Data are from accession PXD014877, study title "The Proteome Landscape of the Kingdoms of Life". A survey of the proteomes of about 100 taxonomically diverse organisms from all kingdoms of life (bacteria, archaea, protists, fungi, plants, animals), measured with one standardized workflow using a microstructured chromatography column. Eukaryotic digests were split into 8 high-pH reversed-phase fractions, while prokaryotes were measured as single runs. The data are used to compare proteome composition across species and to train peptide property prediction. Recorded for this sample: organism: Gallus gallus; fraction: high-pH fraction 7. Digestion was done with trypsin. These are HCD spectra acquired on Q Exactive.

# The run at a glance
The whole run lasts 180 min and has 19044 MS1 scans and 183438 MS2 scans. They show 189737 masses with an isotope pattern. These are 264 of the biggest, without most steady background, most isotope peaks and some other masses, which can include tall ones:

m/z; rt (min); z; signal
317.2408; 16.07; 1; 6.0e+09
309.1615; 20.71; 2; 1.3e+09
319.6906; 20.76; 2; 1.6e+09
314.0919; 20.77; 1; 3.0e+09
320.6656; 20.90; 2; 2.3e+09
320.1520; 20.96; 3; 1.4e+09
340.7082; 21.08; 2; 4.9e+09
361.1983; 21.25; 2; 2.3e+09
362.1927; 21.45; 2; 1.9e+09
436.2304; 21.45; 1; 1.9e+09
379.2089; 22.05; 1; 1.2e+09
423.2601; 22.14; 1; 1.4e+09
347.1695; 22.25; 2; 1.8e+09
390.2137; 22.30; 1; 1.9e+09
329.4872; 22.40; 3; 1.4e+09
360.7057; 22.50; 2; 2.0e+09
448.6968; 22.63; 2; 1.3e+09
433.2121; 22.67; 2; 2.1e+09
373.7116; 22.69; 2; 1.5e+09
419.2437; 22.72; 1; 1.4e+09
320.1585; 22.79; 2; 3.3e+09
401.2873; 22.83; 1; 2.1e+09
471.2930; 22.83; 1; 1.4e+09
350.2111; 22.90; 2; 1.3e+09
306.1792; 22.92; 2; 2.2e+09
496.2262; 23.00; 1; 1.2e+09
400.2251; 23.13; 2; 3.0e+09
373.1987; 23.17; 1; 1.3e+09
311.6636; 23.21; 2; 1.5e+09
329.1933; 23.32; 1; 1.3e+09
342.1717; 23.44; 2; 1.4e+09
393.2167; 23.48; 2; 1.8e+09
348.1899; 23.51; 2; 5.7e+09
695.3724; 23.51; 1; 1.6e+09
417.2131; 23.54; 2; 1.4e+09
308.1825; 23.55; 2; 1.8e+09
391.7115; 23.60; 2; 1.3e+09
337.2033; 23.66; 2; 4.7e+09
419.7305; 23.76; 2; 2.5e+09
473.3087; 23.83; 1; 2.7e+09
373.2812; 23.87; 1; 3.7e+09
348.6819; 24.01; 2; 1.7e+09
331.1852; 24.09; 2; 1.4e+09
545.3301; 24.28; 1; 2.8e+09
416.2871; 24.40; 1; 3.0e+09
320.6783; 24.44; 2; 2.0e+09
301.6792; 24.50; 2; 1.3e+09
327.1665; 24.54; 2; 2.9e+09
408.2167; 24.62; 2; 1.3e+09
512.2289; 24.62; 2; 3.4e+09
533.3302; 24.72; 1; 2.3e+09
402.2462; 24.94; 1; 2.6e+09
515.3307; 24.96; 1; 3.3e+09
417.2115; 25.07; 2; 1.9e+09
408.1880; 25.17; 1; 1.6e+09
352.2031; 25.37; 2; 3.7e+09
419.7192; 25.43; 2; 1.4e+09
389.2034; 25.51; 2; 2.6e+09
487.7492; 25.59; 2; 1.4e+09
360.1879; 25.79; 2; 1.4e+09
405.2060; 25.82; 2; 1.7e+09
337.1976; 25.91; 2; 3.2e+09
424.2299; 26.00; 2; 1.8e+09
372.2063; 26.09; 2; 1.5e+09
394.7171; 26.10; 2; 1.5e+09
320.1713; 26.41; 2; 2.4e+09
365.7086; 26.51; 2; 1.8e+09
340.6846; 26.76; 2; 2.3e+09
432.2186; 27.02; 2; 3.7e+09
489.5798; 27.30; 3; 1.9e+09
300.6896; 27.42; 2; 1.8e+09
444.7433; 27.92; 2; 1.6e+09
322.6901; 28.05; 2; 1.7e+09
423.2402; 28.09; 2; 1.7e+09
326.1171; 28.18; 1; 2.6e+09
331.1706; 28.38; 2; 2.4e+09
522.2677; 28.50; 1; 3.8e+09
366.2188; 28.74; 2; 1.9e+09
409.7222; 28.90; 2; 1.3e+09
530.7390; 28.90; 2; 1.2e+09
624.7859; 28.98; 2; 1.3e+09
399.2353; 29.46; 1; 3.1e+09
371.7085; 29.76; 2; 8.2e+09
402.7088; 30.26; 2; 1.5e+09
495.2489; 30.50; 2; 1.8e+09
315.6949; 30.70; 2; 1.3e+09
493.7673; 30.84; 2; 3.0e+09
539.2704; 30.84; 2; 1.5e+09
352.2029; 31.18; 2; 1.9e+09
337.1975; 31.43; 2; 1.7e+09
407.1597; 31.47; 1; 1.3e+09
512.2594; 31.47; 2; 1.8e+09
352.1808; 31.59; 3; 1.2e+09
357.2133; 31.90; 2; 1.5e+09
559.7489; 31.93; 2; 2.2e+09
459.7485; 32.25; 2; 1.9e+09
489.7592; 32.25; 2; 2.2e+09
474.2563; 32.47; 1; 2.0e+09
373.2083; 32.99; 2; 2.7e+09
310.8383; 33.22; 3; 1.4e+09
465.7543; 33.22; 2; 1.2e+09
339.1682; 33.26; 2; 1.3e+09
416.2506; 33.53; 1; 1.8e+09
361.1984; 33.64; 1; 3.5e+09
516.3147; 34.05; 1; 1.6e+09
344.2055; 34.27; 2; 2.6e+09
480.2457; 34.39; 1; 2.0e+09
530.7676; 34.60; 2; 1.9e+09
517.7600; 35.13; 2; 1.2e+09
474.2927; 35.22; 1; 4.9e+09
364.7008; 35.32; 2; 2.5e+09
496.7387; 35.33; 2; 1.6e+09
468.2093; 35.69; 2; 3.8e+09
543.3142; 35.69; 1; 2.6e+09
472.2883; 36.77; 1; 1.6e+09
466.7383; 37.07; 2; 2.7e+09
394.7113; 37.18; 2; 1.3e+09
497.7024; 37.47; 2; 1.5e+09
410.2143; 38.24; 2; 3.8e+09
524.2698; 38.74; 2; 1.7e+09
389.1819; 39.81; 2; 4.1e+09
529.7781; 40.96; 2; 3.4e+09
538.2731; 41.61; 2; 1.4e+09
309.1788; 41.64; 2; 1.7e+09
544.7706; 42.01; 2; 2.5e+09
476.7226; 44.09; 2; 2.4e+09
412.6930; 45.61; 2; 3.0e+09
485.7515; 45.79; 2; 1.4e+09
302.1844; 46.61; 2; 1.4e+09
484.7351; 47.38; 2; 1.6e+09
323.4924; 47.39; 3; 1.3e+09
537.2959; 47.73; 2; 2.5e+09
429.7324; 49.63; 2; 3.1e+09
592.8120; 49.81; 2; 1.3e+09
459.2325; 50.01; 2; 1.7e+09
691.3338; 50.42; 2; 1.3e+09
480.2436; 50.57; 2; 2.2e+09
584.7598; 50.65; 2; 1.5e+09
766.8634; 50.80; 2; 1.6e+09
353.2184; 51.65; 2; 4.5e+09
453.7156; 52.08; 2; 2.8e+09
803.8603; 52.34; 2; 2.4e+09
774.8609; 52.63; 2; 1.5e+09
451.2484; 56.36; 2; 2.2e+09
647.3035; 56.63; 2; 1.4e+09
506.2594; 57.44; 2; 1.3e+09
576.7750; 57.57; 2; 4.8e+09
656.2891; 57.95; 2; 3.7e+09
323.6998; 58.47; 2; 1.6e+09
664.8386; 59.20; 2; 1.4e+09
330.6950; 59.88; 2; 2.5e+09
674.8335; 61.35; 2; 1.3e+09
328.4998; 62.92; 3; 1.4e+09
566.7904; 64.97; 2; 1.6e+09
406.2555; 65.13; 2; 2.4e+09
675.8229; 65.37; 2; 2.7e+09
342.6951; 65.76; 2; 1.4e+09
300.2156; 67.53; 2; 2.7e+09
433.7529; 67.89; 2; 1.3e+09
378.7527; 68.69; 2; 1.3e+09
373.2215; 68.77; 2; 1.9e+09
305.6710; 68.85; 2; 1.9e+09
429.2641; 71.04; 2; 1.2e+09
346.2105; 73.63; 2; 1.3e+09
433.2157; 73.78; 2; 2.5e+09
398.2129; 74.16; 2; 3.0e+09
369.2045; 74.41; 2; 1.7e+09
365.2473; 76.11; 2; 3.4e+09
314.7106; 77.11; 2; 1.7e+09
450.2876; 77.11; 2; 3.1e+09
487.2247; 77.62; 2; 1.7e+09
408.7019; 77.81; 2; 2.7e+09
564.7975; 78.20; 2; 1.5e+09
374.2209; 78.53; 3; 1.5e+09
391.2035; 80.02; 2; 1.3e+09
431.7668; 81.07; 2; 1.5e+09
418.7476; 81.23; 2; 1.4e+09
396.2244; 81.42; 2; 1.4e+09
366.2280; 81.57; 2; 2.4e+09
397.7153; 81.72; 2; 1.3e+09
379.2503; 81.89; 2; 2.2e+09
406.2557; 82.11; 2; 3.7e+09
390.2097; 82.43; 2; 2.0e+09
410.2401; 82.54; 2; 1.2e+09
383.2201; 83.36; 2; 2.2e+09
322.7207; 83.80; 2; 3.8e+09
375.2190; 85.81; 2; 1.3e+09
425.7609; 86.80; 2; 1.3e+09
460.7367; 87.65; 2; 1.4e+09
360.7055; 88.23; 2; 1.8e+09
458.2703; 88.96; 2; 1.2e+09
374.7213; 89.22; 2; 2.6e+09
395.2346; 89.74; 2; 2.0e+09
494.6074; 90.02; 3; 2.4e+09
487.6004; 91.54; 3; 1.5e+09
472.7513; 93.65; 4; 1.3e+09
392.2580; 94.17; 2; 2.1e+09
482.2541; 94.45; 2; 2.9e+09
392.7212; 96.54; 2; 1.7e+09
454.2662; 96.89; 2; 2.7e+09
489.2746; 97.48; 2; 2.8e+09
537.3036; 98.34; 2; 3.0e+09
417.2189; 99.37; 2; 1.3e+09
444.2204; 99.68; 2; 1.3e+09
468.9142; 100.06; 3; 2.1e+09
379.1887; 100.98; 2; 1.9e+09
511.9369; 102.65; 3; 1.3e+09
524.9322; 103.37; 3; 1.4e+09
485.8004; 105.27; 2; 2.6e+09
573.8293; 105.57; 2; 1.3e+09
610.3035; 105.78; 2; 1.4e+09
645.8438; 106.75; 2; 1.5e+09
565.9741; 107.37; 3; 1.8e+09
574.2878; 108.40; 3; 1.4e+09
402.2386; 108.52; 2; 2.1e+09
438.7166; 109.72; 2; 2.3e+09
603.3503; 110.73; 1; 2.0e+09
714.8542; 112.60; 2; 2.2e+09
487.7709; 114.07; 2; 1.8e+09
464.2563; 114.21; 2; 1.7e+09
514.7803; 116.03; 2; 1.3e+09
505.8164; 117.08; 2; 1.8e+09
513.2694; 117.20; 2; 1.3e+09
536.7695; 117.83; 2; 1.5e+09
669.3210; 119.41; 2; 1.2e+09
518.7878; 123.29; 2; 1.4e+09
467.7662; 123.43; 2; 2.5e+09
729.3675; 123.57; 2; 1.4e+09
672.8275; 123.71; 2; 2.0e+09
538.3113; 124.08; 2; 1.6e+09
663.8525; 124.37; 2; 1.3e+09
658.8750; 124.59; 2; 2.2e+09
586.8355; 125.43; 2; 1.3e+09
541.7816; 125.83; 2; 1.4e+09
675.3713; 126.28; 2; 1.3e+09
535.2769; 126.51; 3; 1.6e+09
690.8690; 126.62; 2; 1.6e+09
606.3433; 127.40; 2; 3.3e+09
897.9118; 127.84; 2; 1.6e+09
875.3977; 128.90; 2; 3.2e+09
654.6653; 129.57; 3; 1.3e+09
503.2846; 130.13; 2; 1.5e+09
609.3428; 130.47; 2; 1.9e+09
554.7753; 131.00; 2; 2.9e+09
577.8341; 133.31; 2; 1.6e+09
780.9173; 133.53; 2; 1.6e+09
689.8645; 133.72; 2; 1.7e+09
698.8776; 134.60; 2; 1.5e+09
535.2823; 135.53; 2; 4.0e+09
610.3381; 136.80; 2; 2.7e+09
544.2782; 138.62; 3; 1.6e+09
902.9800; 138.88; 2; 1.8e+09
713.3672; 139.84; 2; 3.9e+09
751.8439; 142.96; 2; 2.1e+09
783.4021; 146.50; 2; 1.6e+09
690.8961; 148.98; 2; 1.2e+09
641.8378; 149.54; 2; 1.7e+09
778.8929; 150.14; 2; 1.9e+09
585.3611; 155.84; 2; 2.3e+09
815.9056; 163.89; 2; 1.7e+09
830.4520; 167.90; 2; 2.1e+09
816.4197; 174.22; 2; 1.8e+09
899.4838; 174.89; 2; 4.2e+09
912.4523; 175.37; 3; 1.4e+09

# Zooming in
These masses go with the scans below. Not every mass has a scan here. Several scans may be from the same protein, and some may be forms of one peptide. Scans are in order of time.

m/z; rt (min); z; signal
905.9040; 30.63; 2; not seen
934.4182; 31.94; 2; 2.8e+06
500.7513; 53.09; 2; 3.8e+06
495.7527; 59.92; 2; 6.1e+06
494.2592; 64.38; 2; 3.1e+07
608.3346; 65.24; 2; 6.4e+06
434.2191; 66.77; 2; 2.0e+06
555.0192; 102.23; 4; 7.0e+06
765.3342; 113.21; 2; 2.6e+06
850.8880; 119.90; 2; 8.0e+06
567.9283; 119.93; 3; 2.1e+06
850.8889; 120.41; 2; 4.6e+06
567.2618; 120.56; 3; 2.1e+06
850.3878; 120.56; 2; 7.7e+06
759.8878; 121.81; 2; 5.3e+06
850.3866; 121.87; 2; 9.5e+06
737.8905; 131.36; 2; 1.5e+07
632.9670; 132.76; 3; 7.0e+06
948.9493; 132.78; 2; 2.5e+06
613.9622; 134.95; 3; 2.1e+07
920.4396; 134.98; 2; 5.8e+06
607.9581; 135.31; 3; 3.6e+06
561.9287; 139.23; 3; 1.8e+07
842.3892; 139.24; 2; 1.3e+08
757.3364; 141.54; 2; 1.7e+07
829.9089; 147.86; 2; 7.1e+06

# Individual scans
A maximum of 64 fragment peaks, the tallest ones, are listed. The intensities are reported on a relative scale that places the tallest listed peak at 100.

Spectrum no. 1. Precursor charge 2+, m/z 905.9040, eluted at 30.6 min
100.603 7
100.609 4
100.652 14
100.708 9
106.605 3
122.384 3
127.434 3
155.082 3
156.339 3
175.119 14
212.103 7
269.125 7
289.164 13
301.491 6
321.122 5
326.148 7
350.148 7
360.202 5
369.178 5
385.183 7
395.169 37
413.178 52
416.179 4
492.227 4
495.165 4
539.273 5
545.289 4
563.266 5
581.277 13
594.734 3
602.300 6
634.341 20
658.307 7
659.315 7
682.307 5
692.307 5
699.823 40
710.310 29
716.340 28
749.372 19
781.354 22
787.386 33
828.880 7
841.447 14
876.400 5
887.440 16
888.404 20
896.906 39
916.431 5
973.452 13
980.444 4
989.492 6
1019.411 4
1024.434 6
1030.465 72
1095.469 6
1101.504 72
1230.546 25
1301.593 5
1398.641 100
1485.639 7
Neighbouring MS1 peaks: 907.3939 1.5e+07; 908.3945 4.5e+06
Peak identities: 175.119 [y1 +R] | 289.164 [y3 +GG] | 360.202 [y4 +A] | 545.289 [y7 +GGA] | 602.300 [y8 +G] | 659.315 [y9 +G] | 716.340 [y10 +G] | 787.386 [y11 +A] | 916.431 [y12 +E] | 973.452 [y13 +G] | 1030.465 [y14 +G] | 1101.504 [y15 +A] | 1230.546 [y16 +E] | 1301.593 [y17 +A] | 1398.641 [y18 +P] | 699.823 [y18²⁺] | 1485.639 [y19 +S] | 828.880 [y22²⁺ +GGG] | 155.082 [b2 +PG] | 212.103 [b3 +G] | 269.125 [b4 +G] | 326.148 [b5 +G] | 413.178 [b6 +S] | 581.277 [b8 +PA] | 710.310 [b9 +E] | 781.354 [b10 +A] | 1024.434 [b13 +GGE] | 1095.469 [b14 +A] | 395.169 [b6-H2O] | 492.227 [b7-H2O] | 563.266 [b8-H2O] | 692.307 [b9-H2O] | 385.183 [a6] | 896.906 [precursor-H2O²⁺] | 369.178 [int(PAEA)]
Interpretation: PGGGGSPAEAGGEAGGGGGAAGGR - confident
Source protein: CCR4-NOT transcription complex subunit 11 (CNOT11, A0A1D5PEY3)

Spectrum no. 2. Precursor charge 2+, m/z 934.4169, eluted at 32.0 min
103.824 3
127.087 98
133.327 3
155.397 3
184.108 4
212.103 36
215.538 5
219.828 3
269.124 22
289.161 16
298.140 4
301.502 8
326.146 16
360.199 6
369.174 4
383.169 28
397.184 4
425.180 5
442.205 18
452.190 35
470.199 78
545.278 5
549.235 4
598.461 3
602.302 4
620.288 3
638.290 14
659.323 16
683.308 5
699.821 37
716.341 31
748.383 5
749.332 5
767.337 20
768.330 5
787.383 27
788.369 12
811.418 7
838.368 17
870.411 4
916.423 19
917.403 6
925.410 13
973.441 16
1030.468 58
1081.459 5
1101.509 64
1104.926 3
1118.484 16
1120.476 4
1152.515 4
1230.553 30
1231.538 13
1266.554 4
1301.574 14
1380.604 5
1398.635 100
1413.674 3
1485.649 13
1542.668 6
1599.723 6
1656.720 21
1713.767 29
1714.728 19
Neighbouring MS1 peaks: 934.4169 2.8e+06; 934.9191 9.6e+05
Against scan 1, this peptide measures about 57.03 Da heavier. The peaks in common include that scan's y13, y14, y15, y16, y17, y18, y18²⁺ and y19. Moved by the same mass: scan 1's b2 to 212.103, b3 to 269.124, b4 to 326.146, b5 to 383.169, b6 to 470.199.
Peak identities: 289.161 [y3 +GGR] | 360.199 [y4 +A] | 545.278 [y7 +GGA] | 602.302 [y8 +G] | 659.323 [y9 +G] | 716.341 [y10 +G] | 787.383 [y11 +A] | 916.423 [y12 +E] | 973.441 [y13 +G] | 1030.468 [y14 +G] | 1101.509 [y15 +A] | 1230.553 [y16 +E] | 1301.574 [y17 +A] | 1398.635 [y18 +P] | 699.821 [y18²⁺] | 1485.649 [y19 +S] | 1542.668 [y20 +G] | 1599.723 [y21 +G] | 1656.720 [y22 +G] | 1713.767 [y23 +G] | 212.103 [b2 +[Carbamidomethyl]-PG] | 269.124 [b3 +G] | 326.146 [b4 +G] | 383.169 [b5 +G] | 470.199 [b6 +S] | 638.290 [b8 +PA] | 767.337 [b9 +E] | 838.368 [b10 +A] | 1081.459 [b13 +GGE] | 1266.554 [b16 +AGG] | 452.190 [b6-H2O] | 549.235 [b7-H2O] | 620.288 [b8-H2O] | 749.332 [b9-H2O] | 127.087 [a1] | 184.108 [a2] | 442.205 [a6] | 925.410 [precursor-H2O²⁺] | 298.140 [int(PAE)] | 369.174 [int(PAEA)]
Interpretation: [Carbamidomethyl]-PGGGGSPAEAGGEAGGGGGAAGGR - probable
Source protein: CCR4-NOT transcription complex subunit 11 (CNOT11, A0A1D5PEY3)

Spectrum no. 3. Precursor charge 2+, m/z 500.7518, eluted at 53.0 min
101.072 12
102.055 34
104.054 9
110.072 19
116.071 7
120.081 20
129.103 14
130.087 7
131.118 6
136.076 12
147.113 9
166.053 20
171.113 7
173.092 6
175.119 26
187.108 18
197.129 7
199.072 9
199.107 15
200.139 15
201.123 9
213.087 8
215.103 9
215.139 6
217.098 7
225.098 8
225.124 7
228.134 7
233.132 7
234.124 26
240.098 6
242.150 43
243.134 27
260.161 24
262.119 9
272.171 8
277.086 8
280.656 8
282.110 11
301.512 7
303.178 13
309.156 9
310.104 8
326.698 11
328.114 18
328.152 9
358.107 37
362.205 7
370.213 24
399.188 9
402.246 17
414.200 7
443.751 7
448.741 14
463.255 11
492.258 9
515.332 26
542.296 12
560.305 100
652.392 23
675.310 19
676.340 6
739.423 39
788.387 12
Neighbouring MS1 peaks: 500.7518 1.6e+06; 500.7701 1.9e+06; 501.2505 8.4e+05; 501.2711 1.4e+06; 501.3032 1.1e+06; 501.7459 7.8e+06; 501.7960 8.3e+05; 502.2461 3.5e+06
Peak identities: 147.113 [y1 +K] | 362.205 [y3 +QS] | 463.255 [y4 +T] | 560.305 [y5 +P] | 280.656 [y5²⁺] | 199.072 [b2 +[Gln->pyro-Glu]-QS] | 328.114 [b3 +E] | 129.103 [y1-H2O] | 130.087 [y1-NH3] | 542.296 [y5-H2O] | 310.104 [b3-H2O] | 101.072 [imm(Q)] | 102.055 [imm(E)]
Interpretation: [Gln->pyro-Glu]-QSELPTQSK - confident
Source protein: CCR4-NOT transcription complex subunit 11 (CNOT11, A0A1D5PEY3)
Likely co-fragmented peptide: NFSHLVQR [z=2] - 175.119 [y1] | 262.119 [b2] | 303.178 [y2] | 402.246 [y3] | 515.332 [y4] | 652.392 [y5] | 739.423 [y6]

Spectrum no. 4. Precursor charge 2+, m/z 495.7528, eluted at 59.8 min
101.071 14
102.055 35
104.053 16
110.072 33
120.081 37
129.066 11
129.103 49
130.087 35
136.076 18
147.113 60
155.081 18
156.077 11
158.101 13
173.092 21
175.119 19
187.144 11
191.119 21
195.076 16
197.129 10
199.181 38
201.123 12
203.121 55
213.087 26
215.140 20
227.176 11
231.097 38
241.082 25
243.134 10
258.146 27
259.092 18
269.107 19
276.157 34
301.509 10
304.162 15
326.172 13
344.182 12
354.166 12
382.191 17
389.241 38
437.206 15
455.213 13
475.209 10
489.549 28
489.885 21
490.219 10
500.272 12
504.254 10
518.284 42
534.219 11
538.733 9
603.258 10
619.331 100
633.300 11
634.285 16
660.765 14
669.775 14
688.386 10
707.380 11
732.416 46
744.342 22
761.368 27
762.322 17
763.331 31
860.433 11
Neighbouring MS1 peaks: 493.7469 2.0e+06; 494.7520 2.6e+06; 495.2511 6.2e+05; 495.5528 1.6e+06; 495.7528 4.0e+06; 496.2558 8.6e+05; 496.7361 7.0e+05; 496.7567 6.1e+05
Peak identities: 147.113 [y1 +K] | 276.157 [y2 +E] | 389.241 [y3 +I] | 518.284 [y4 +E] | 619.331 [y5 +T] | 732.416 [y6 +L] | 259.092 [b2 +EE] | 129.103 [y1-H2O] | 130.087 [y1-NH3] | 258.146 [y2-H2O] | 500.272 [y4-H2O] | 241.082 [b2-H2O] | 354.166 [b3-H2O] | 455.213 [b4-H2O] | 102.055 [a1] | 231.097 [a2] | 344.182 [a3]
Interpretation: EELTEIEK - confident
Source protein: Gamma-tubulin complex component (TUBGCP5, A0A8V0XEE8)

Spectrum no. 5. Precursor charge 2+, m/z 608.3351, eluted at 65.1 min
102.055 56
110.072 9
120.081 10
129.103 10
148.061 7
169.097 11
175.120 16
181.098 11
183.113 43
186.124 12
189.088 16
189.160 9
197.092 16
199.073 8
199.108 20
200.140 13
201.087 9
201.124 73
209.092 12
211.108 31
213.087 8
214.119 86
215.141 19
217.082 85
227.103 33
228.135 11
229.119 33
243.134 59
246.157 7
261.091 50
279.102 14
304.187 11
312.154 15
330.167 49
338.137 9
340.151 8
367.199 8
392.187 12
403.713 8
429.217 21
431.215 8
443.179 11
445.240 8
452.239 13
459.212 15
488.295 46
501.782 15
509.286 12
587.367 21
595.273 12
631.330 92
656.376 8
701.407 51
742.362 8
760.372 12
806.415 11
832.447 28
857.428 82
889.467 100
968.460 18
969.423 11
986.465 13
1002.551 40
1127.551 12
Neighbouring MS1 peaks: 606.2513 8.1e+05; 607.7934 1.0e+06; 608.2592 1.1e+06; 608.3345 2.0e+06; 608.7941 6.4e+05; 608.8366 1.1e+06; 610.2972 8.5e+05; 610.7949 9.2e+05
Peak identities: 175.120 [y1 +R] | 246.157 [y2 +A] | 488.295 [y4 +GK[Carbamidomethyl]] | 587.367 [y5 +V] | 701.407 [y6 +N] | 832.447 [y7 +M] | 889.467 [y8 +G] | 445.240 [y8²⁺] | 1002.551 [y9 +L] | 501.782 [y9²⁺] | 214.119 [b2 +VN] | 197.092 [b2-NH3] | 367.199 [b4-NH3] | 186.124 [a2]
Interpretation: VNLGMNVGK[Carbamidomethyl]AR - likely
Source protein: Pyruvate kinase PKM (PKM, P00548), if the peptide is right

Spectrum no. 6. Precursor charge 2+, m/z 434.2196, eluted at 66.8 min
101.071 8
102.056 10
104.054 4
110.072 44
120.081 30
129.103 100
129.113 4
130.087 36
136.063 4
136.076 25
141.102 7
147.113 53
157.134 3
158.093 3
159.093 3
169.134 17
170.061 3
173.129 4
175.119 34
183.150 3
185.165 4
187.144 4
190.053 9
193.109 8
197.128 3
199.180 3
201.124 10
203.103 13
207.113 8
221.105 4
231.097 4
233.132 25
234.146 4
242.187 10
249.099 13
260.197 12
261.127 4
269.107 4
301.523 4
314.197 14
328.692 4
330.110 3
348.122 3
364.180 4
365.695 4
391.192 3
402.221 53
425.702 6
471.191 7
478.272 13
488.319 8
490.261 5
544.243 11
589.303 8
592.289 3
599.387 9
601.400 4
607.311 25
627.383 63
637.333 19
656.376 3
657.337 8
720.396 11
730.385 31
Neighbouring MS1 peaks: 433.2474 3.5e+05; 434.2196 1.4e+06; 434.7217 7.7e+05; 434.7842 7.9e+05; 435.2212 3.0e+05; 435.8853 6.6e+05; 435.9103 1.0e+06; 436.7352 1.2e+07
Peak identities: 147.113 [y1 +K] | 260.197 [y2 +I] | 478.272 [y4 +SM] | 607.311 [y5 +E] | 720.396 [y6 +L] | 261.127 [b2 +M[Oxidation]L] | 129.103 [y1-H2O] | 130.087 [y1-NH3] | 242.187 [y2-H2O] | 589.303 [y5-H2O] | 197.128 [b2-CH4SO] | 544.243 [b5-CH4SO] | 233.132 [a2] | 402.221 [precursor-CH4SO²⁺] | 425.702 [precursor-NH3²⁺] | 330.110 [int(ESM-H2O)] | 348.122 [int(ESM)] | 102.056 [imm(E)] | 104.054 [imm(M)]
Interpretation: M[Oxidation]LESMIK - confident
Source protein: Pyruvate kinase PKM (PKM, P00548) (or a close relative)

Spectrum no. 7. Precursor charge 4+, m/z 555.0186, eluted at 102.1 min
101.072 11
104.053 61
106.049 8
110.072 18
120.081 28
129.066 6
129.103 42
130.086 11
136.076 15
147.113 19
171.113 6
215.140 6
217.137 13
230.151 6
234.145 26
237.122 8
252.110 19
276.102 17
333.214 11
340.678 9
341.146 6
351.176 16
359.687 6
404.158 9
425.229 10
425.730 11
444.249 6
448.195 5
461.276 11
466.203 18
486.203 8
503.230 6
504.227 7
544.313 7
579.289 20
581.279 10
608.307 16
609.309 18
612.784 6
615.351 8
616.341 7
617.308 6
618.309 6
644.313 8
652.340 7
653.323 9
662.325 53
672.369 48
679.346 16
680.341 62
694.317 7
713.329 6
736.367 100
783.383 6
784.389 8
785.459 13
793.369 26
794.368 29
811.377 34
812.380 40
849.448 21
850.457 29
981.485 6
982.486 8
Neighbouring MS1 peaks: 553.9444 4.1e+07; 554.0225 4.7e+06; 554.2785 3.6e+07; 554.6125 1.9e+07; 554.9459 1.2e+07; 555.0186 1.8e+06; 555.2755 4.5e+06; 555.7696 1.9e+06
Peak identities: none made
Interpretation: unidentified
A peptide near this m/z would explain some peaks: GGHVDLTMLGAM[Oxidation]QVSK [z=3] - 147.113 [y1] | 234.145 [y2] | 252.110 [b3] | 333.214 [y3] | 351.176 [b4] | 466.203 [b5] | 579.289 [b6] | 608.307 [y5] | 679.346 [y6] | 736.367 [y7] | 811.377 [b8] | 849.448 [y8] | 981.485 [b10]

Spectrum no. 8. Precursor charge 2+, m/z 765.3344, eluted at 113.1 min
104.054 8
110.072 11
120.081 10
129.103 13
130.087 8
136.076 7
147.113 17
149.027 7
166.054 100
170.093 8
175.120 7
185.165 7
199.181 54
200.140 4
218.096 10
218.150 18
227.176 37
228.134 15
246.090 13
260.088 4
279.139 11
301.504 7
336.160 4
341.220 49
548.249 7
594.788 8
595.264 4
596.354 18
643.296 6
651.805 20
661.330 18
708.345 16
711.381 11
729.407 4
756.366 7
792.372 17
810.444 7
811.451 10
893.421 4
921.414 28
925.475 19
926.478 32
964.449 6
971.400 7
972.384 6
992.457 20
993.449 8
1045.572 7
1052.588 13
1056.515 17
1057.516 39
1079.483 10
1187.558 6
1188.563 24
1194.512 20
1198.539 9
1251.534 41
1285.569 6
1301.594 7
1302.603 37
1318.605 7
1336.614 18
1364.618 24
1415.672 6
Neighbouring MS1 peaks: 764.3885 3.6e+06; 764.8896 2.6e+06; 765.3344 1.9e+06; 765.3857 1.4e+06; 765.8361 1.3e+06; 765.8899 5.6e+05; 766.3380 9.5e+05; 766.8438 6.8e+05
Peak identities: 166.054 [y1 +M[Oxidation]] | 279.139 [y2 +I] | 336.160 [y3 +G] | 548.249 [b4] | 661.330 [b5 +I] | 792.372 [b6 +M] | 921.414 [b7 +E] | 992.457 [b8 +A] | 1079.483 [b9 +S] | 1194.512 [b10 +D] | 1251.534 [b11 +G] | 1364.618 [b12 +I] | 893.421 [a7] | 1336.614 [a12] | 260.088 [int(SDG)] | 104.054 [imm(M)] | 120.081 [imm(F)]
Interpretation: RFDEIMEASDGIM[Oxidation] - confident
Source protein: Pyruvate kinase PKM (PKM, P00548)

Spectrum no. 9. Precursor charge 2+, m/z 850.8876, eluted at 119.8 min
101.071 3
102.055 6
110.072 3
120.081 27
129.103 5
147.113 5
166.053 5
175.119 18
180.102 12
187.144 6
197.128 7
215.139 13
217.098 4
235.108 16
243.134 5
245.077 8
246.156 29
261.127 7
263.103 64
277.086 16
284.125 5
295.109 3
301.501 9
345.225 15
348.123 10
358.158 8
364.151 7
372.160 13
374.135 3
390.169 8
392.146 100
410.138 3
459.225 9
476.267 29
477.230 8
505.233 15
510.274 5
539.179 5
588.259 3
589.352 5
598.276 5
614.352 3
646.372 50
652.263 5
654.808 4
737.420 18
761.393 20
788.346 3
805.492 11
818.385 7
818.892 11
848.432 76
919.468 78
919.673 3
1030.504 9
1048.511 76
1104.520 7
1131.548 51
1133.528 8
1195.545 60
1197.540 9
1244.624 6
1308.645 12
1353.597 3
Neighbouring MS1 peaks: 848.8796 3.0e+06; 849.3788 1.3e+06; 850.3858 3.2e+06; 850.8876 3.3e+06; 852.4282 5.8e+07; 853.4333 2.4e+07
Peak identities: 175.119 [y1 +R] | 246.156 [y2 +A] | 345.225 [y3 +V] | 476.267 [y4 +M] | 589.352 [y5 +I] | 646.372 [y6 +G] | 761.393 [y7 +D] | 848.432 [y8 +S] | 919.468 [y9 +A] | 1048.511 [y10 +E] | 1195.545 [y11 +M[Oxidation]] | 598.276 [y11²⁺] | 263.103 [b2 +FD] | 392.146 [b3 +E] | 505.233 [b4 +I] | 652.263 [b5 +M[Oxidation]] | 1030.504 [y10-H2O] | 1131.548 [y11-CH4SO] | 374.135 [b3-H2O] | 788.346 [b7-CH4SO] | 235.108 [a2] | 364.151 [a3] | 818.385 [precursor-CH4SO²⁺] | 215.139 [int(EI-CO)] | 243.134 [int(EI)] | 245.077 [int(DE)] | 261.127 [int(IM[Oxidation])] | 277.086 [int(M[Oxidation]E)] | 348.123 [int(M[Oxidation]EA)] | 372.160 [int(EIM[Oxidation]-H2O)] | 390.169 [int(EIM[Oxidation])] | 102.055 [imm(E)] | 120.081 [imm(F)] | 818.892 [precursor-CH4SO²⁺ iso1]
Interpretation: FDEIM[Oxidation]EASDGIMVAR isolated at M+1 - confident
Source protein: Pyruvate kinase PKM (PKM, P00548)

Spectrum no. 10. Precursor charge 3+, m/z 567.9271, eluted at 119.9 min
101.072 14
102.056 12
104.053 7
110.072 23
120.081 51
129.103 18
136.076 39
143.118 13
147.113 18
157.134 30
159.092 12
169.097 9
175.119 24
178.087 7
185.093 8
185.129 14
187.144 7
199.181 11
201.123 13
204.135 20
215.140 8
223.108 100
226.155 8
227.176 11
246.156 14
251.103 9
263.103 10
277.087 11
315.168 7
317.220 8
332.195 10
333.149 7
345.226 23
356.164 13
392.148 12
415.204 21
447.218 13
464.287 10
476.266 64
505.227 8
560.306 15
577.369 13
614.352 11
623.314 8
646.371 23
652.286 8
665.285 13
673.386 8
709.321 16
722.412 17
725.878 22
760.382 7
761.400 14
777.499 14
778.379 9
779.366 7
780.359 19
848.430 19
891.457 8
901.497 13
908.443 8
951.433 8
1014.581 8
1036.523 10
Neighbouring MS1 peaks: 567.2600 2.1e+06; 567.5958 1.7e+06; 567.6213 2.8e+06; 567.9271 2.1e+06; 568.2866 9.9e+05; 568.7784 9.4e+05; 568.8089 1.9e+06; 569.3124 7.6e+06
Peak identities: 175.119 [y1 +R] | 246.156 [y2 +A] | 345.226 [y3 +V] | 476.266 [y4 +M] | 646.371 [y6 +GI] | 761.400 [y7 +D] | 848.430 [y8 +S] | 263.103 [b2 +FD] | 392.148 [b3 +E] | 505.227 [b4 +I] | 102.056 [imm(E)] | 104.053 [imm(M)] | 120.081 [imm(F)]
Interpretation: FDEIM[Oxidation]EASDGIMVAR isolated at M+2 - confident
Source protein: Pyruvate kinase PKM (PKM, P00548)

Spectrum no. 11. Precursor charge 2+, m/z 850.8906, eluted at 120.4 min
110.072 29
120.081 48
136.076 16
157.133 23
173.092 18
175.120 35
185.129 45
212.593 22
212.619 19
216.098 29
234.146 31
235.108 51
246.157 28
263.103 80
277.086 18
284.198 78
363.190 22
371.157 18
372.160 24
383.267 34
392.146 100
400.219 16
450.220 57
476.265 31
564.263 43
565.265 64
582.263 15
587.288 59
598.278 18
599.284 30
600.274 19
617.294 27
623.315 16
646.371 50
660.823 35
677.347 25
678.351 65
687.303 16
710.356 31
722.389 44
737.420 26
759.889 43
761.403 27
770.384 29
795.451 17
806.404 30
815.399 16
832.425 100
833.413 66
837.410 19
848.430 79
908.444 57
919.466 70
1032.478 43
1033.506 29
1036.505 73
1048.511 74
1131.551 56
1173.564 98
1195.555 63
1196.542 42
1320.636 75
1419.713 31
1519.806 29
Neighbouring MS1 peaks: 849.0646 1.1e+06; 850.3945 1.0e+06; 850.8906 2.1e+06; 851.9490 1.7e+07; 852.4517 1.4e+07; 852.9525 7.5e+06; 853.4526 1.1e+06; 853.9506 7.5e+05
Peak identities: 175.120 [y1 +R] | 246.157 [y2 +A] | 476.265 [y4 +MV] | 646.371 [y6 +GI] | 761.403 [y7 +D] | 848.430 [y8 +S] | 919.466 [y9 +A] | 1048.511 [y10 +E] | 1195.555 [y11 +M[Oxidation]] | 598.278 [y11²⁺] | 263.103 [b2 +FD] | 392.146 [b3 +E] | 1131.551 [y11-CH4SO] | 235.108 [a2] | 120.081 [imm(F)]
Interpretation: FDEIM[Oxidation]EASDGIMVAR isolated at M+1 - confident
Source protein: Pyruvate kinase PKM (PKM, P00548)

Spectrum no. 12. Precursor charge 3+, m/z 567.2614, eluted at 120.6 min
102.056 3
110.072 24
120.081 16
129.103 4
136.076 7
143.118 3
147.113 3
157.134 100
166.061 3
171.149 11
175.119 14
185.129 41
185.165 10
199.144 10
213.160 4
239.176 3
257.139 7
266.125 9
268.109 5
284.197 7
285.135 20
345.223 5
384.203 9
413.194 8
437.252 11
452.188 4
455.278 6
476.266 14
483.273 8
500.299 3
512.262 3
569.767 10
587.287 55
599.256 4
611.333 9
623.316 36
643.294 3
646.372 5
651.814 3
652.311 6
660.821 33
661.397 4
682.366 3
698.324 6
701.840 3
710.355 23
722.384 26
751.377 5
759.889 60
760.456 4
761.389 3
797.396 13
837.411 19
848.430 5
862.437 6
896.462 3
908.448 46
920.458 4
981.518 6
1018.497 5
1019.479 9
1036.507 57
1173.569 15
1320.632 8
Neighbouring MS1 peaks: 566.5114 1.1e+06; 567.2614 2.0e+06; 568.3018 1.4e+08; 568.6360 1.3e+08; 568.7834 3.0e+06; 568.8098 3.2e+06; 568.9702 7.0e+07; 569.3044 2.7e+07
Peak identities: 175.119 [y1 +R] | 345.223 [y3 +VA] | 476.266 [y4 +M] | 646.372 [y6 +GI] | 848.430 [y8 +SD] | 102.056 [imm(E)] | 120.081 [imm(F)]
Interpretation: FDEIM[Oxidation]EASDGIMVAR - probable
Source protein: Pyruvate kinase PKM (PKM, P00548)

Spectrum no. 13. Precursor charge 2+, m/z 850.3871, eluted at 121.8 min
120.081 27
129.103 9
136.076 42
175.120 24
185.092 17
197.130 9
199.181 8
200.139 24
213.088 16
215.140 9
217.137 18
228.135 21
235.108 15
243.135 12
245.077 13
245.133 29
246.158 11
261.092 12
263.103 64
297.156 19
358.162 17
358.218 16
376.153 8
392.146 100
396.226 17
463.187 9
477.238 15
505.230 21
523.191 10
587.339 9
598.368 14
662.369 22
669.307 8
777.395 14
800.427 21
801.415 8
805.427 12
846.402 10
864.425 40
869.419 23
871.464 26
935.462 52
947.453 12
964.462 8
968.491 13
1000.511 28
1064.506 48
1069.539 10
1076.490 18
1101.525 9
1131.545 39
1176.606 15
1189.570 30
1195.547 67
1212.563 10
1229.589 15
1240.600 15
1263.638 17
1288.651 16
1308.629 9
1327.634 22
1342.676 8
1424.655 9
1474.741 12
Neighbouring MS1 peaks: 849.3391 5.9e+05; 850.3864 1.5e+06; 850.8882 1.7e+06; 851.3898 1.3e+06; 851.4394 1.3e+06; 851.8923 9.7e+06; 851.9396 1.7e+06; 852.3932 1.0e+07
Peak identities: 175.120 [y1 +R] | 246.158 [y2 +A] | 662.369 [y6] | 777.395 [y7 +D] | 864.425 [y8 +S] | 935.462 [y9 +A] | 1064.506 [y10 +E] | 1195.547 [y11 +M] | 1308.629 [y12 +I] | 263.103 [b2 +FD] | 392.146 [b3 +E] | 505.230 [b4 +I] | 598.368 [y6-CH4SO] | 800.427 [y8-CH4SO] | 871.464 [y9-CH4SO] | 1000.511 [y10-CH4SO] | 1131.545 [y11-CH4SO] | 235.108 [a2] | 477.238 [a4] | 215.140 [int(EI-CO)] | 217.137 [int(IM-CO)] | 243.135 [int(EI)] | 245.077 [int(DE)] | 245.133 [int(IM)] | 261.092 [int(ME)] | 358.162 [int(DEI)] | 120.081 [imm(F)]
Interpretation: FDEIMEASDGIM[Oxidation]VAR - confident
Source protein: Pyruvate kinase PKM (PKM, P00548)

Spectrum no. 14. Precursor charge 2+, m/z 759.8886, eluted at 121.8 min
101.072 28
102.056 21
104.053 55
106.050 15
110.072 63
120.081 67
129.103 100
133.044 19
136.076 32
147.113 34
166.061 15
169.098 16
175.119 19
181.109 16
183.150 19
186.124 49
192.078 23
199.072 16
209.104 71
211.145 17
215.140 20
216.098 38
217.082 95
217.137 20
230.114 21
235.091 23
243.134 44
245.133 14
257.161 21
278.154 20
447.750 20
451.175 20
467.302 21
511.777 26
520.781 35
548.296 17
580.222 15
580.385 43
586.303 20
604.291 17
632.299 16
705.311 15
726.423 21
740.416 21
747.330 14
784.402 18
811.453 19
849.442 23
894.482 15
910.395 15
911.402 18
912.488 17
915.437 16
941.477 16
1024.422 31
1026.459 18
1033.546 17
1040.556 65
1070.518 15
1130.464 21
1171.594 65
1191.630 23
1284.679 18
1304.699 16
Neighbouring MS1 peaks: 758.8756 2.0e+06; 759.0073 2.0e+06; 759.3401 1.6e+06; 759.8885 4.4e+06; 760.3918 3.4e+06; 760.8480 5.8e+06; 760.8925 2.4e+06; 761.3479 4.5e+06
Peak identities: 106.050 [y1 +S] | 235.091 [y2 +E] | 257.161 [b3 +AGK] | 467.302 [b5 +PI] | 580.385 [b6 +I] | 740.416 [b7 +C[Carbamidomethyl]] | 811.453 [b8 +A] | 912.488 [b9 +T] | 1040.556 [b10 +Q] | 520.781 [b10²⁺] | 1171.594 [b11 +M] | 586.303 [b11²⁺] | 1284.679 [b12 +L] | 217.082 [y2-H2O] | 894.482 [b9-H2O] | 447.750 [b9-H2O²⁺] | 511.777 [b10-H2O²⁺] | 101.072 [a2] | 102.056 [imm(E)] | 104.053 [imm(M)] | 133.044 [imm(C(cam))]
Interpretation: AGKPIIC[Carbamidomethyl]ATQMLES - confident
Source protein: Pyruvate kinase PKM (PKM, P00548)

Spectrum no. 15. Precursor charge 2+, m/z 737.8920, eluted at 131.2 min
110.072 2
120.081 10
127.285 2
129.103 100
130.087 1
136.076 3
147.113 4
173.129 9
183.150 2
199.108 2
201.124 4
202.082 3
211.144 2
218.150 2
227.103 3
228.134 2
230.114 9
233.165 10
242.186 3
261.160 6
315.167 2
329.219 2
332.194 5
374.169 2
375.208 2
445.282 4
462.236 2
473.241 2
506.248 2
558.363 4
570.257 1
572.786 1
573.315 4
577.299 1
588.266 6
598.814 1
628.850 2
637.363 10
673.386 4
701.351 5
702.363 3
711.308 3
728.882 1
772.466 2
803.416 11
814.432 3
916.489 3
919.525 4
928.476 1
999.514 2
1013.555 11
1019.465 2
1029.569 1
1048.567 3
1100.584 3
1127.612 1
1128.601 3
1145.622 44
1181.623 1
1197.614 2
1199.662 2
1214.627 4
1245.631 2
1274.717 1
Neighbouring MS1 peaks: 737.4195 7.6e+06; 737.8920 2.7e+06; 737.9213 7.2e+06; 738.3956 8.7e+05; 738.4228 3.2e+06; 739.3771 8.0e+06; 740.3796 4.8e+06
Peak identities: 147.113 [y1 +K] | 506.248 [y4 +EET] | 803.416 [y7 +PSI] | 1013.555 [y9 +PL] | 1100.584 [y10 +S] | 1214.627 [y11 +N] | 261.160 [b2 +FL] | 375.208 [b3 +N] | 462.236 [b4 +S] | 129.103 [y1-H2O] | 130.087 [y1-NH3] | 598.814 [y11-H2O²⁺] | 233.165 [a2] | 728.882 [precursor-H2O²⁺] | 315.167 [int(LNS)] | 120.081 [imm(F)]
Interpretation: FLNSPLPSIEETK - confident
Source protein: Gamma-tubulin complex component (TUBGCP5, A0A8V0XEE8)

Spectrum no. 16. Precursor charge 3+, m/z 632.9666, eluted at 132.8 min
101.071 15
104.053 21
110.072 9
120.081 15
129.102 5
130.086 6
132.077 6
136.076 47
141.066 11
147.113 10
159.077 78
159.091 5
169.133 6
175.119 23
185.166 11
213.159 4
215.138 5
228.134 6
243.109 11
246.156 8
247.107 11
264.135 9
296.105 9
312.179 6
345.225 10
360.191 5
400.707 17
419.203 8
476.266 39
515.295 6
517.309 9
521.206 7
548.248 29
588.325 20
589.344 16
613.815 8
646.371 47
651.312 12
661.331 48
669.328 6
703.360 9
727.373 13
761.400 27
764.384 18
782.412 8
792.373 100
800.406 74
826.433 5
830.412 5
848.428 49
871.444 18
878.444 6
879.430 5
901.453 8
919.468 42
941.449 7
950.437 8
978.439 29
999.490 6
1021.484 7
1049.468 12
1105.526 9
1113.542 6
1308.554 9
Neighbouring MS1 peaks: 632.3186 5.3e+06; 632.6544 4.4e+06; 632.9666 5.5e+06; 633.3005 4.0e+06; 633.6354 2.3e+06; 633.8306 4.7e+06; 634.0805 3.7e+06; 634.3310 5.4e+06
Against scan 12, the neutral mass is about 197.12 Da heavier. Recurring here: that scan's y1, y3, y4, y6 and y8.
Peak identities: 175.119 [y1 +R] | 246.156 [y2 +A] | 345.225 [y3 +V] | 476.266 [y4 +M] | 589.344 [y5 +I] | 646.371 [y6 +G] | 761.400 [y7 +D] | 848.428 [y8 +S] | 919.468 [y9 +A] | 1105.526 [y10 +E[Carbamidomethyl]] | 419.203 [b3 +RFD] | 548.248 [b4 +E] | 661.331 [b5 +I] | 792.373 [b6 +M] | 978.439 [b7 +E[Carbamidomethyl]] | 1049.468 [b8 +A] | 1308.554 [b11 +SDG] | 830.412 [y8-H2O] | 901.453 [y9-H2O] | 950.437 [a7] | 1021.484 [a8] | 141.066 [int(AS-H2O)] | 159.077 [int(AS)] | 104.053 [imm(M)] | 120.081 [imm(F)]
Interpretation: RFDEIME[Carbamidomethyl]ASDGIMVAR - probable
Source protein: Pyruvate kinase PKM (PKM, P00548)

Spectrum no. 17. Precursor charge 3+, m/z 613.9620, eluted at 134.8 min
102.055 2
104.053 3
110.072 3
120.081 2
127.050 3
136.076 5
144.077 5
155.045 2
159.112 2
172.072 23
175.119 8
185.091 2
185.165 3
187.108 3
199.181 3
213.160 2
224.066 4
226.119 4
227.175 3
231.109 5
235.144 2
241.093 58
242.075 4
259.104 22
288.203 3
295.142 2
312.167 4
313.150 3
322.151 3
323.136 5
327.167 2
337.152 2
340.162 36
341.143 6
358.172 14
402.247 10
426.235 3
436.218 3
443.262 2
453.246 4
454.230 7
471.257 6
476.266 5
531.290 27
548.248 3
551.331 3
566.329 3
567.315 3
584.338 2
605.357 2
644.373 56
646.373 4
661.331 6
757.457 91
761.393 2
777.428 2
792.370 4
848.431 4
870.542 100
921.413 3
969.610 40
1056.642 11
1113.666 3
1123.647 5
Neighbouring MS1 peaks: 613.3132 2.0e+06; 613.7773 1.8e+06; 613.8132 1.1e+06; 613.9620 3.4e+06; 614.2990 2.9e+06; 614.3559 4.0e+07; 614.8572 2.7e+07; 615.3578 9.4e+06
Compared with scan 16, this peptide measures about 57.01 Da lighter. Shared peaks include scan 16's b4, b5, b6, y1, y4, y6, y7 and y8. Moved by the same mass: scan 16's b7 to 921.413.
Peak identities: 175.119 [y1 +R] | 476.266 [y4 +MVA] | 646.373 [y6 +GI] | 761.393 [y7 +D] | 848.431 [y8 +S] | 548.248 [b4] | 661.331 [b5 +I] | 792.370 [b6 +M] | 921.413 [b7 +E] | 144.077 [b2-NH3²⁺] | 102.055 [imm(E)] | 104.053 [imm(M)] | 120.081 [imm(F)]
Interpretation: RFDEIMEASDGIMVAR - probable
Source protein: Pyruvate kinase PKM (PKM, P00548)

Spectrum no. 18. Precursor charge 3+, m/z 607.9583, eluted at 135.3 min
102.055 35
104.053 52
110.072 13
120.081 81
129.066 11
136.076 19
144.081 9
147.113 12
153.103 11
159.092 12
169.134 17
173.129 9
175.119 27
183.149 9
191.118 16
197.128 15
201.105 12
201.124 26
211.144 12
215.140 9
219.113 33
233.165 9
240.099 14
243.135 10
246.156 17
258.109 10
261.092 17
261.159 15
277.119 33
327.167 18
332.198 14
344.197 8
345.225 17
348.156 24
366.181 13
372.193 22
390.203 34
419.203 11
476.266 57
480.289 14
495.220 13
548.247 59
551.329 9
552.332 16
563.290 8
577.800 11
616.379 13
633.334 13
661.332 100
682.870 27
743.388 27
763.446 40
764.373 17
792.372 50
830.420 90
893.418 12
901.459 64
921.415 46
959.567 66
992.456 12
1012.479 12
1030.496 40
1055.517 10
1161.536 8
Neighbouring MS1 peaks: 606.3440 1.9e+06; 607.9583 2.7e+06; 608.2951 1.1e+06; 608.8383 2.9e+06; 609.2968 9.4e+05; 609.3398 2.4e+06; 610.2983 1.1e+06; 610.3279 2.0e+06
Against scan 17, the neutral mass is about 18.01 Da lighter. The peaks in common include that scan's b4, b5, b6, b7, y1 and y4. Shifted by that mass: that scan's y7 to 743.388, y8 to 830.420.
Peak identities: 175.119 [y1 +R] | 246.156 [y2 +A] | 345.225 [y3 +V] | 476.266 [y4 +M] | 743.388 [y7 +D[Dehydrated]GI] | 830.420 [y8 +S] | 901.459 [y9 +A] | 1030.496 [y10 +E] | 1161.536 [y11 +M] | 419.203 [b3 +RFD] | 548.247 [b4 +E] | 661.332 [b5 +I] | 792.372 [b6 +M] | 921.415 [b7 +E] | 992.456 [b8 +A] | 144.081 [b2-NH3²⁺] | 633.334 [a5] | 764.373 [a6] | 893.418 [a7] | 215.140 [int(EI-CO)] | 243.135 [int(EI)] | 261.092 [int(ME)] | 102.055 [imm(E)] | 104.053 [imm(M)] | 120.081 [imm(F)]
Interpretation: RFDEIMEASD[Dehydrated]GIMVAR - probable
Source protein: Pyruvate kinase PKM (PKM, P00548)

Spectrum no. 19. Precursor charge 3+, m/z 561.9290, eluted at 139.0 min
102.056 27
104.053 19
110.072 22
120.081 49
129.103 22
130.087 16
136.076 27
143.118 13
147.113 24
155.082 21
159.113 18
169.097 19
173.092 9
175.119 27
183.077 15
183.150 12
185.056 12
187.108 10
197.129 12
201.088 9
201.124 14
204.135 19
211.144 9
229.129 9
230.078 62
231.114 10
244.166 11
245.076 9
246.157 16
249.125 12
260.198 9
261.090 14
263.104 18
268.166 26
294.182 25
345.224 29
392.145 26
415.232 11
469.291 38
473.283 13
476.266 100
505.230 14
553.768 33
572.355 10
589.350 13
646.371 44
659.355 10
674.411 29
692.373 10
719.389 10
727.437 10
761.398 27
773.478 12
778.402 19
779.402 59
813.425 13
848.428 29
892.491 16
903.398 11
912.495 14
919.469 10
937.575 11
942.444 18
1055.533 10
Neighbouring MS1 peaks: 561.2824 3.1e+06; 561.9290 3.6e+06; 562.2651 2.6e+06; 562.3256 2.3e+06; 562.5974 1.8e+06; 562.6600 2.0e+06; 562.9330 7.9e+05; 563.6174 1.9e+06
Compared with scan 13, the neutral mass is about 15.99 Da lighter. Shared peaks include scan 13's b2, b3, b4, y1 and y2. Moved by the same mass: that scan's y6 to 646.371, y7 to 761.398, y8 to 848.428, y9 to 919.469.
Peak identities: 175.119 [y1 +R] | 246.157 [y2 +A] | 345.224 [y3 +V] | 476.266 [y4 +M] | 589.350 [y5 +I] | 646.371 [y6 +G] | 761.398 [y7 +D] | 848.428 [y8 +S] | 919.469 [y9 +A] | 263.104 [b2 +FD] | 392.145 [b3 +E] | 505.230 [b4 +I] | 229.129 [y2-NH3] | 102.056 [imm(E)] | 104.053 [imm(M)] | 120.081 [imm(F)]
Interpretation: FDEIMEASDGIMVAR - confident
Source protein: Pyruvate kinase PKM (PKM, P00548)
Likely co-fragmented peptide: LPPHDVPGVVSVVELK [z=3] - 147.113 [y1] | 211.144 [b2] | 260.198 [y2] | 659.355 [b6] | 674.411 [y6] | 773.478 [y7] | 813.425 [b8] | 912.495 [b9]

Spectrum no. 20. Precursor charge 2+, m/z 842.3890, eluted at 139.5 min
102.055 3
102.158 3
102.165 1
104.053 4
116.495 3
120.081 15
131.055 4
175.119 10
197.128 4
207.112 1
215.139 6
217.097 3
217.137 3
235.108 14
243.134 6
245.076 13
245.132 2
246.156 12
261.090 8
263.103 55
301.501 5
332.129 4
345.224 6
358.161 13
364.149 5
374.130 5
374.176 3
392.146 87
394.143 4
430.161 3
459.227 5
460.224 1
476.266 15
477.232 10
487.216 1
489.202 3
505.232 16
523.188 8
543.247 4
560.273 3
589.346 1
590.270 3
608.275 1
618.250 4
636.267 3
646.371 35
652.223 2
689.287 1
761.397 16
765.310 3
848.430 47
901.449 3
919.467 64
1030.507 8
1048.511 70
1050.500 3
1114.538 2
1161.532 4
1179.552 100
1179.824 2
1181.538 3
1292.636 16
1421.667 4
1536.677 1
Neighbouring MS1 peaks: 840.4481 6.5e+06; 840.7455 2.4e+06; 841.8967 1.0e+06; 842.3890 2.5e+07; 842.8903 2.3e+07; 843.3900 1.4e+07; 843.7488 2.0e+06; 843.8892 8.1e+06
Same neutral mass as scan 19, in a different charge state and at about the same time. The peaks in common include that scan's y2, y3, y4, y5, y6, y7, y8 and y9.
Peak identities: 175.119 [y1 +R] | 246.156 [y2 +A] | 345.224 [y3 +V] | 476.266 [y4 +M] | 589.346 [y5 +I] | 646.371 [y6 +G] | 761.397 [y7 +D] | 848.430 [y8 +S] | 919.467 [y9 +A] | 1048.511 [y10 +E] | 1179.552 [y11 +M] | 1292.636 [y12 +I] | 1421.667 [y13 +E] | 263.103 [b2 +FD] | 392.146 [b3 +E] | 505.232 [b4 +I] | 636.267 [b5 +M] | 765.310 [b6 +E] | 901.449 [y9-H2O] | 1030.507 [y10-H2O] | 1161.532 [y11-H2O] | 374.130 [b3-H2O] | 487.216 [b4-H2O] | 235.108 [a2] | 364.149 [a3] | 477.232 [a4] | 608.275 [a5] | 215.139 [int(EI-CO)] | 217.137 [int(IM-CO)] | 243.134 [int(EI)] | 245.076 [int(DE)] | 245.132 [int(IM)] | 261.090 [int(ME)] | 332.129 [int(MEA)] | 358.161 [int(DEI)] | 374.176 [int(EIM)] | 489.202 [int(DEIM)] | 102.055 [imm(E)] | 104.053 [imm(M)] | 120.081 [imm(F)]
Interpretation: FDEIMEASDGIMVAR - confident
Source protein: Pyruvate kinase PKM (PKM, P00548)

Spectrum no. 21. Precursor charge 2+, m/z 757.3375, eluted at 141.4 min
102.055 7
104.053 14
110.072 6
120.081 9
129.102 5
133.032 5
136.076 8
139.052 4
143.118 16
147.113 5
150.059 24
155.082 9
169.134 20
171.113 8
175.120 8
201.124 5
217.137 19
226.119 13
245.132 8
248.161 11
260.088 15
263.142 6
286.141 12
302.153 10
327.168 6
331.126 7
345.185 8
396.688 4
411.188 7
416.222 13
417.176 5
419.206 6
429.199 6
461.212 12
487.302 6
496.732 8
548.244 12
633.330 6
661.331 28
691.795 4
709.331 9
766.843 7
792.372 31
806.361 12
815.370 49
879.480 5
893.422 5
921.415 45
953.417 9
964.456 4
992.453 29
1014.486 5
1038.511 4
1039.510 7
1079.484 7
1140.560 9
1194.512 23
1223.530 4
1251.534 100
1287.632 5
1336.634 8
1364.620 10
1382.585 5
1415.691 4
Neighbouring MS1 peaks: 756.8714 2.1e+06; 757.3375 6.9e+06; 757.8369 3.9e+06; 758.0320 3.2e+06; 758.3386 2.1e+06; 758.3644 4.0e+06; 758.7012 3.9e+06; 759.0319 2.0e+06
Compared with scan 8, this peptide measures about 15.99 Da lighter. The peaks in common include that scan's b5, b6, b7, b8, b9, b10, b11 and b12. Moved by the same mass: that scan's y1 to 150.059, y2 to 263.142.
Peak identities: 150.059 [y1 +M] | 263.142 [y2 +I] | 419.206 [b3 +RFD] | 548.244 [b4 +E] | 661.331 [b5 +I] | 792.372 [b6 +M] | 396.688 [b6²⁺] | 921.415 [b7 +E] | 461.212 [b7²⁺] | 992.453 [b8 +A] | 496.732 [b8²⁺] | 1079.484 [b9 +S] | 1194.512 [b10 +D] | 1251.534 [b11 +G] | 1364.620 [b12 +I] | 245.132 [y2-H2O] | 302.153 [y3-H2O] | 893.422 [a7] | 964.456 [a8] | 143.118 [int(GI-CO)] | 171.113 [int(GI)] | 260.088 [int(SDG)] | 286.141 [int(DGI)] | 331.126 [int(ASDG)] | 102.055 [imm(E)] | 104.053 [imm(M)] | 120.081 [imm(F)]
Interpretation: RFDEIMEASDGIM - confident
Source protein: Pyruvate kinase PKM (PKM, P00548)

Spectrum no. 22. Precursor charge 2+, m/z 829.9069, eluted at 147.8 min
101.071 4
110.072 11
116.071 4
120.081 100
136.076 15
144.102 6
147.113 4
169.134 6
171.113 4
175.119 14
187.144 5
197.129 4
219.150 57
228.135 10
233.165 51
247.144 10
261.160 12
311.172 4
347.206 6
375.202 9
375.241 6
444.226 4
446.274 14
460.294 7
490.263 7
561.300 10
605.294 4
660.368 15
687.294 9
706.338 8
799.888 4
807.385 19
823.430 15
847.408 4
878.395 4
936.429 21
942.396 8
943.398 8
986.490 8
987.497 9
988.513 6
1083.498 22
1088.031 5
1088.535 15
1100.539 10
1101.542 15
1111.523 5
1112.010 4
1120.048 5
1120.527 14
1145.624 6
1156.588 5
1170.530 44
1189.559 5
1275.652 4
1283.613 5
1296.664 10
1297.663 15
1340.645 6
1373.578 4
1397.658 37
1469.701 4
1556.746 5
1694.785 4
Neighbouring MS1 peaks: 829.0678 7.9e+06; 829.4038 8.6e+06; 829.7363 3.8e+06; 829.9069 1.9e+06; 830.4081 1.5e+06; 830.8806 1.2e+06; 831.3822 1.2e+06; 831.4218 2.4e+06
Peak identities: none made
Interpretation: unknown
A peptide near this m/z would explain some peaks: FVDGLM[Oxidation]IHSGDPVNYYVDTAVR [z=3] - 175.119 [y1] | 247.144 [b2] | 446.274 [y4] | 561.300 [y5] | 660.368 [y6] | 823.430 [y7] | 986.490 [y8] | 1100.539 [y9] | 1296.664 [y11]

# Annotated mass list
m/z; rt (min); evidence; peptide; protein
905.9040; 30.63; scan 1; PGGGGSPAEAGGEAGGGGGAAGGR; CNOT11
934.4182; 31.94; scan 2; [Carbamidomethyl]-PGGGGSPAEAGGEAGGGGGAAGGR; CNOT11
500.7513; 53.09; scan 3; [Gln->pyro-Glu]-QSELPTQSK; CNOT11
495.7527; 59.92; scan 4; EELTEIEK; TUBGCP5
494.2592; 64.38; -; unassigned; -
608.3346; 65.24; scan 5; VNLGMNVGK[Carbamidomethyl]AR (uncertain); PKM, if the peptide is right
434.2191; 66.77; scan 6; M[Oxidation]LESMIK; PKM (or a close relative)
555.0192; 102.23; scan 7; unassigned; -
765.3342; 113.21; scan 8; RFDEIMEASDGIM[Oxidation]; PKM
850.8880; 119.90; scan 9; FDEIM[Oxidation]EASDGIMVAR isolated at M+1; PKM
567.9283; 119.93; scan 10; FDEIM[Oxidation]EASDGIMVAR isolated at M+2; PKM
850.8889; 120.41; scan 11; FDEIM[Oxidation]EASDGIMVAR isolated at M+1; PKM
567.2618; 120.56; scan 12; FDEIM[Oxidation]EASDGIMVAR; PKM
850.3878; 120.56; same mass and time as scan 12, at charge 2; FDEIM[Oxidation]EASDGIMVAR; PKM
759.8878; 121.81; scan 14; AGKPIIC[Carbamidomethyl]ATQMLES; PKM
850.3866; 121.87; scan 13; FDEIMEASDGIM[Oxidation]VAR; PKM
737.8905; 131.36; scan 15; FLNSPLPSIEETK; TUBGCP5
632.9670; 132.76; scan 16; RFDEIME[Carbamidomethyl]ASDGIMVAR; PKM
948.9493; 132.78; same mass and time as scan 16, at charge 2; RFDEIME[Carbamidomethyl]ASDGIMVAR; PKM
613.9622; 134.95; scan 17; RFDEIMEASDGIMVAR; PKM
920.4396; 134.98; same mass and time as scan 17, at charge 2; RFDEIMEASDGIMVAR; PKM
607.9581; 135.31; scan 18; RFDEIMEASD[Dehydrated]GIMVAR; PKM
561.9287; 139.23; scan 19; FDEIMEASDGIMVAR; PKM
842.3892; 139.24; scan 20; FDEIMEASDGIMVAR; PKM
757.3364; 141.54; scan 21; RFDEIMEASDGIM; PKM
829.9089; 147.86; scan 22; unassigned; -

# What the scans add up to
- Scans 1, 2 and 3: 2 peptides of CCR4-NOT transcription complex subunit 11 (CNOT11, A0A1D5PEY3). These scans cover residues 2-25 and 192-200 of its 473 residues.
- Scans 4 and 15: 2 peptides of Gamma-tubulin complex component (TUBGCP5, A0A8V0XEE8). These scans cover residues 103-115 and 422-429 of its 1069 residues.
- Scans 6, 8, 9, 10, 11, 12, 13, 14, 16, 17, 18, 19, 20 and 21: 5 peptides of Pyruvate kinase PKM (PKM, P00548). These scans cover residues 278-293 and 319-335 of its 530 residues. 1 of the peptides could also come from a close relative. Scan 5 may belong here too.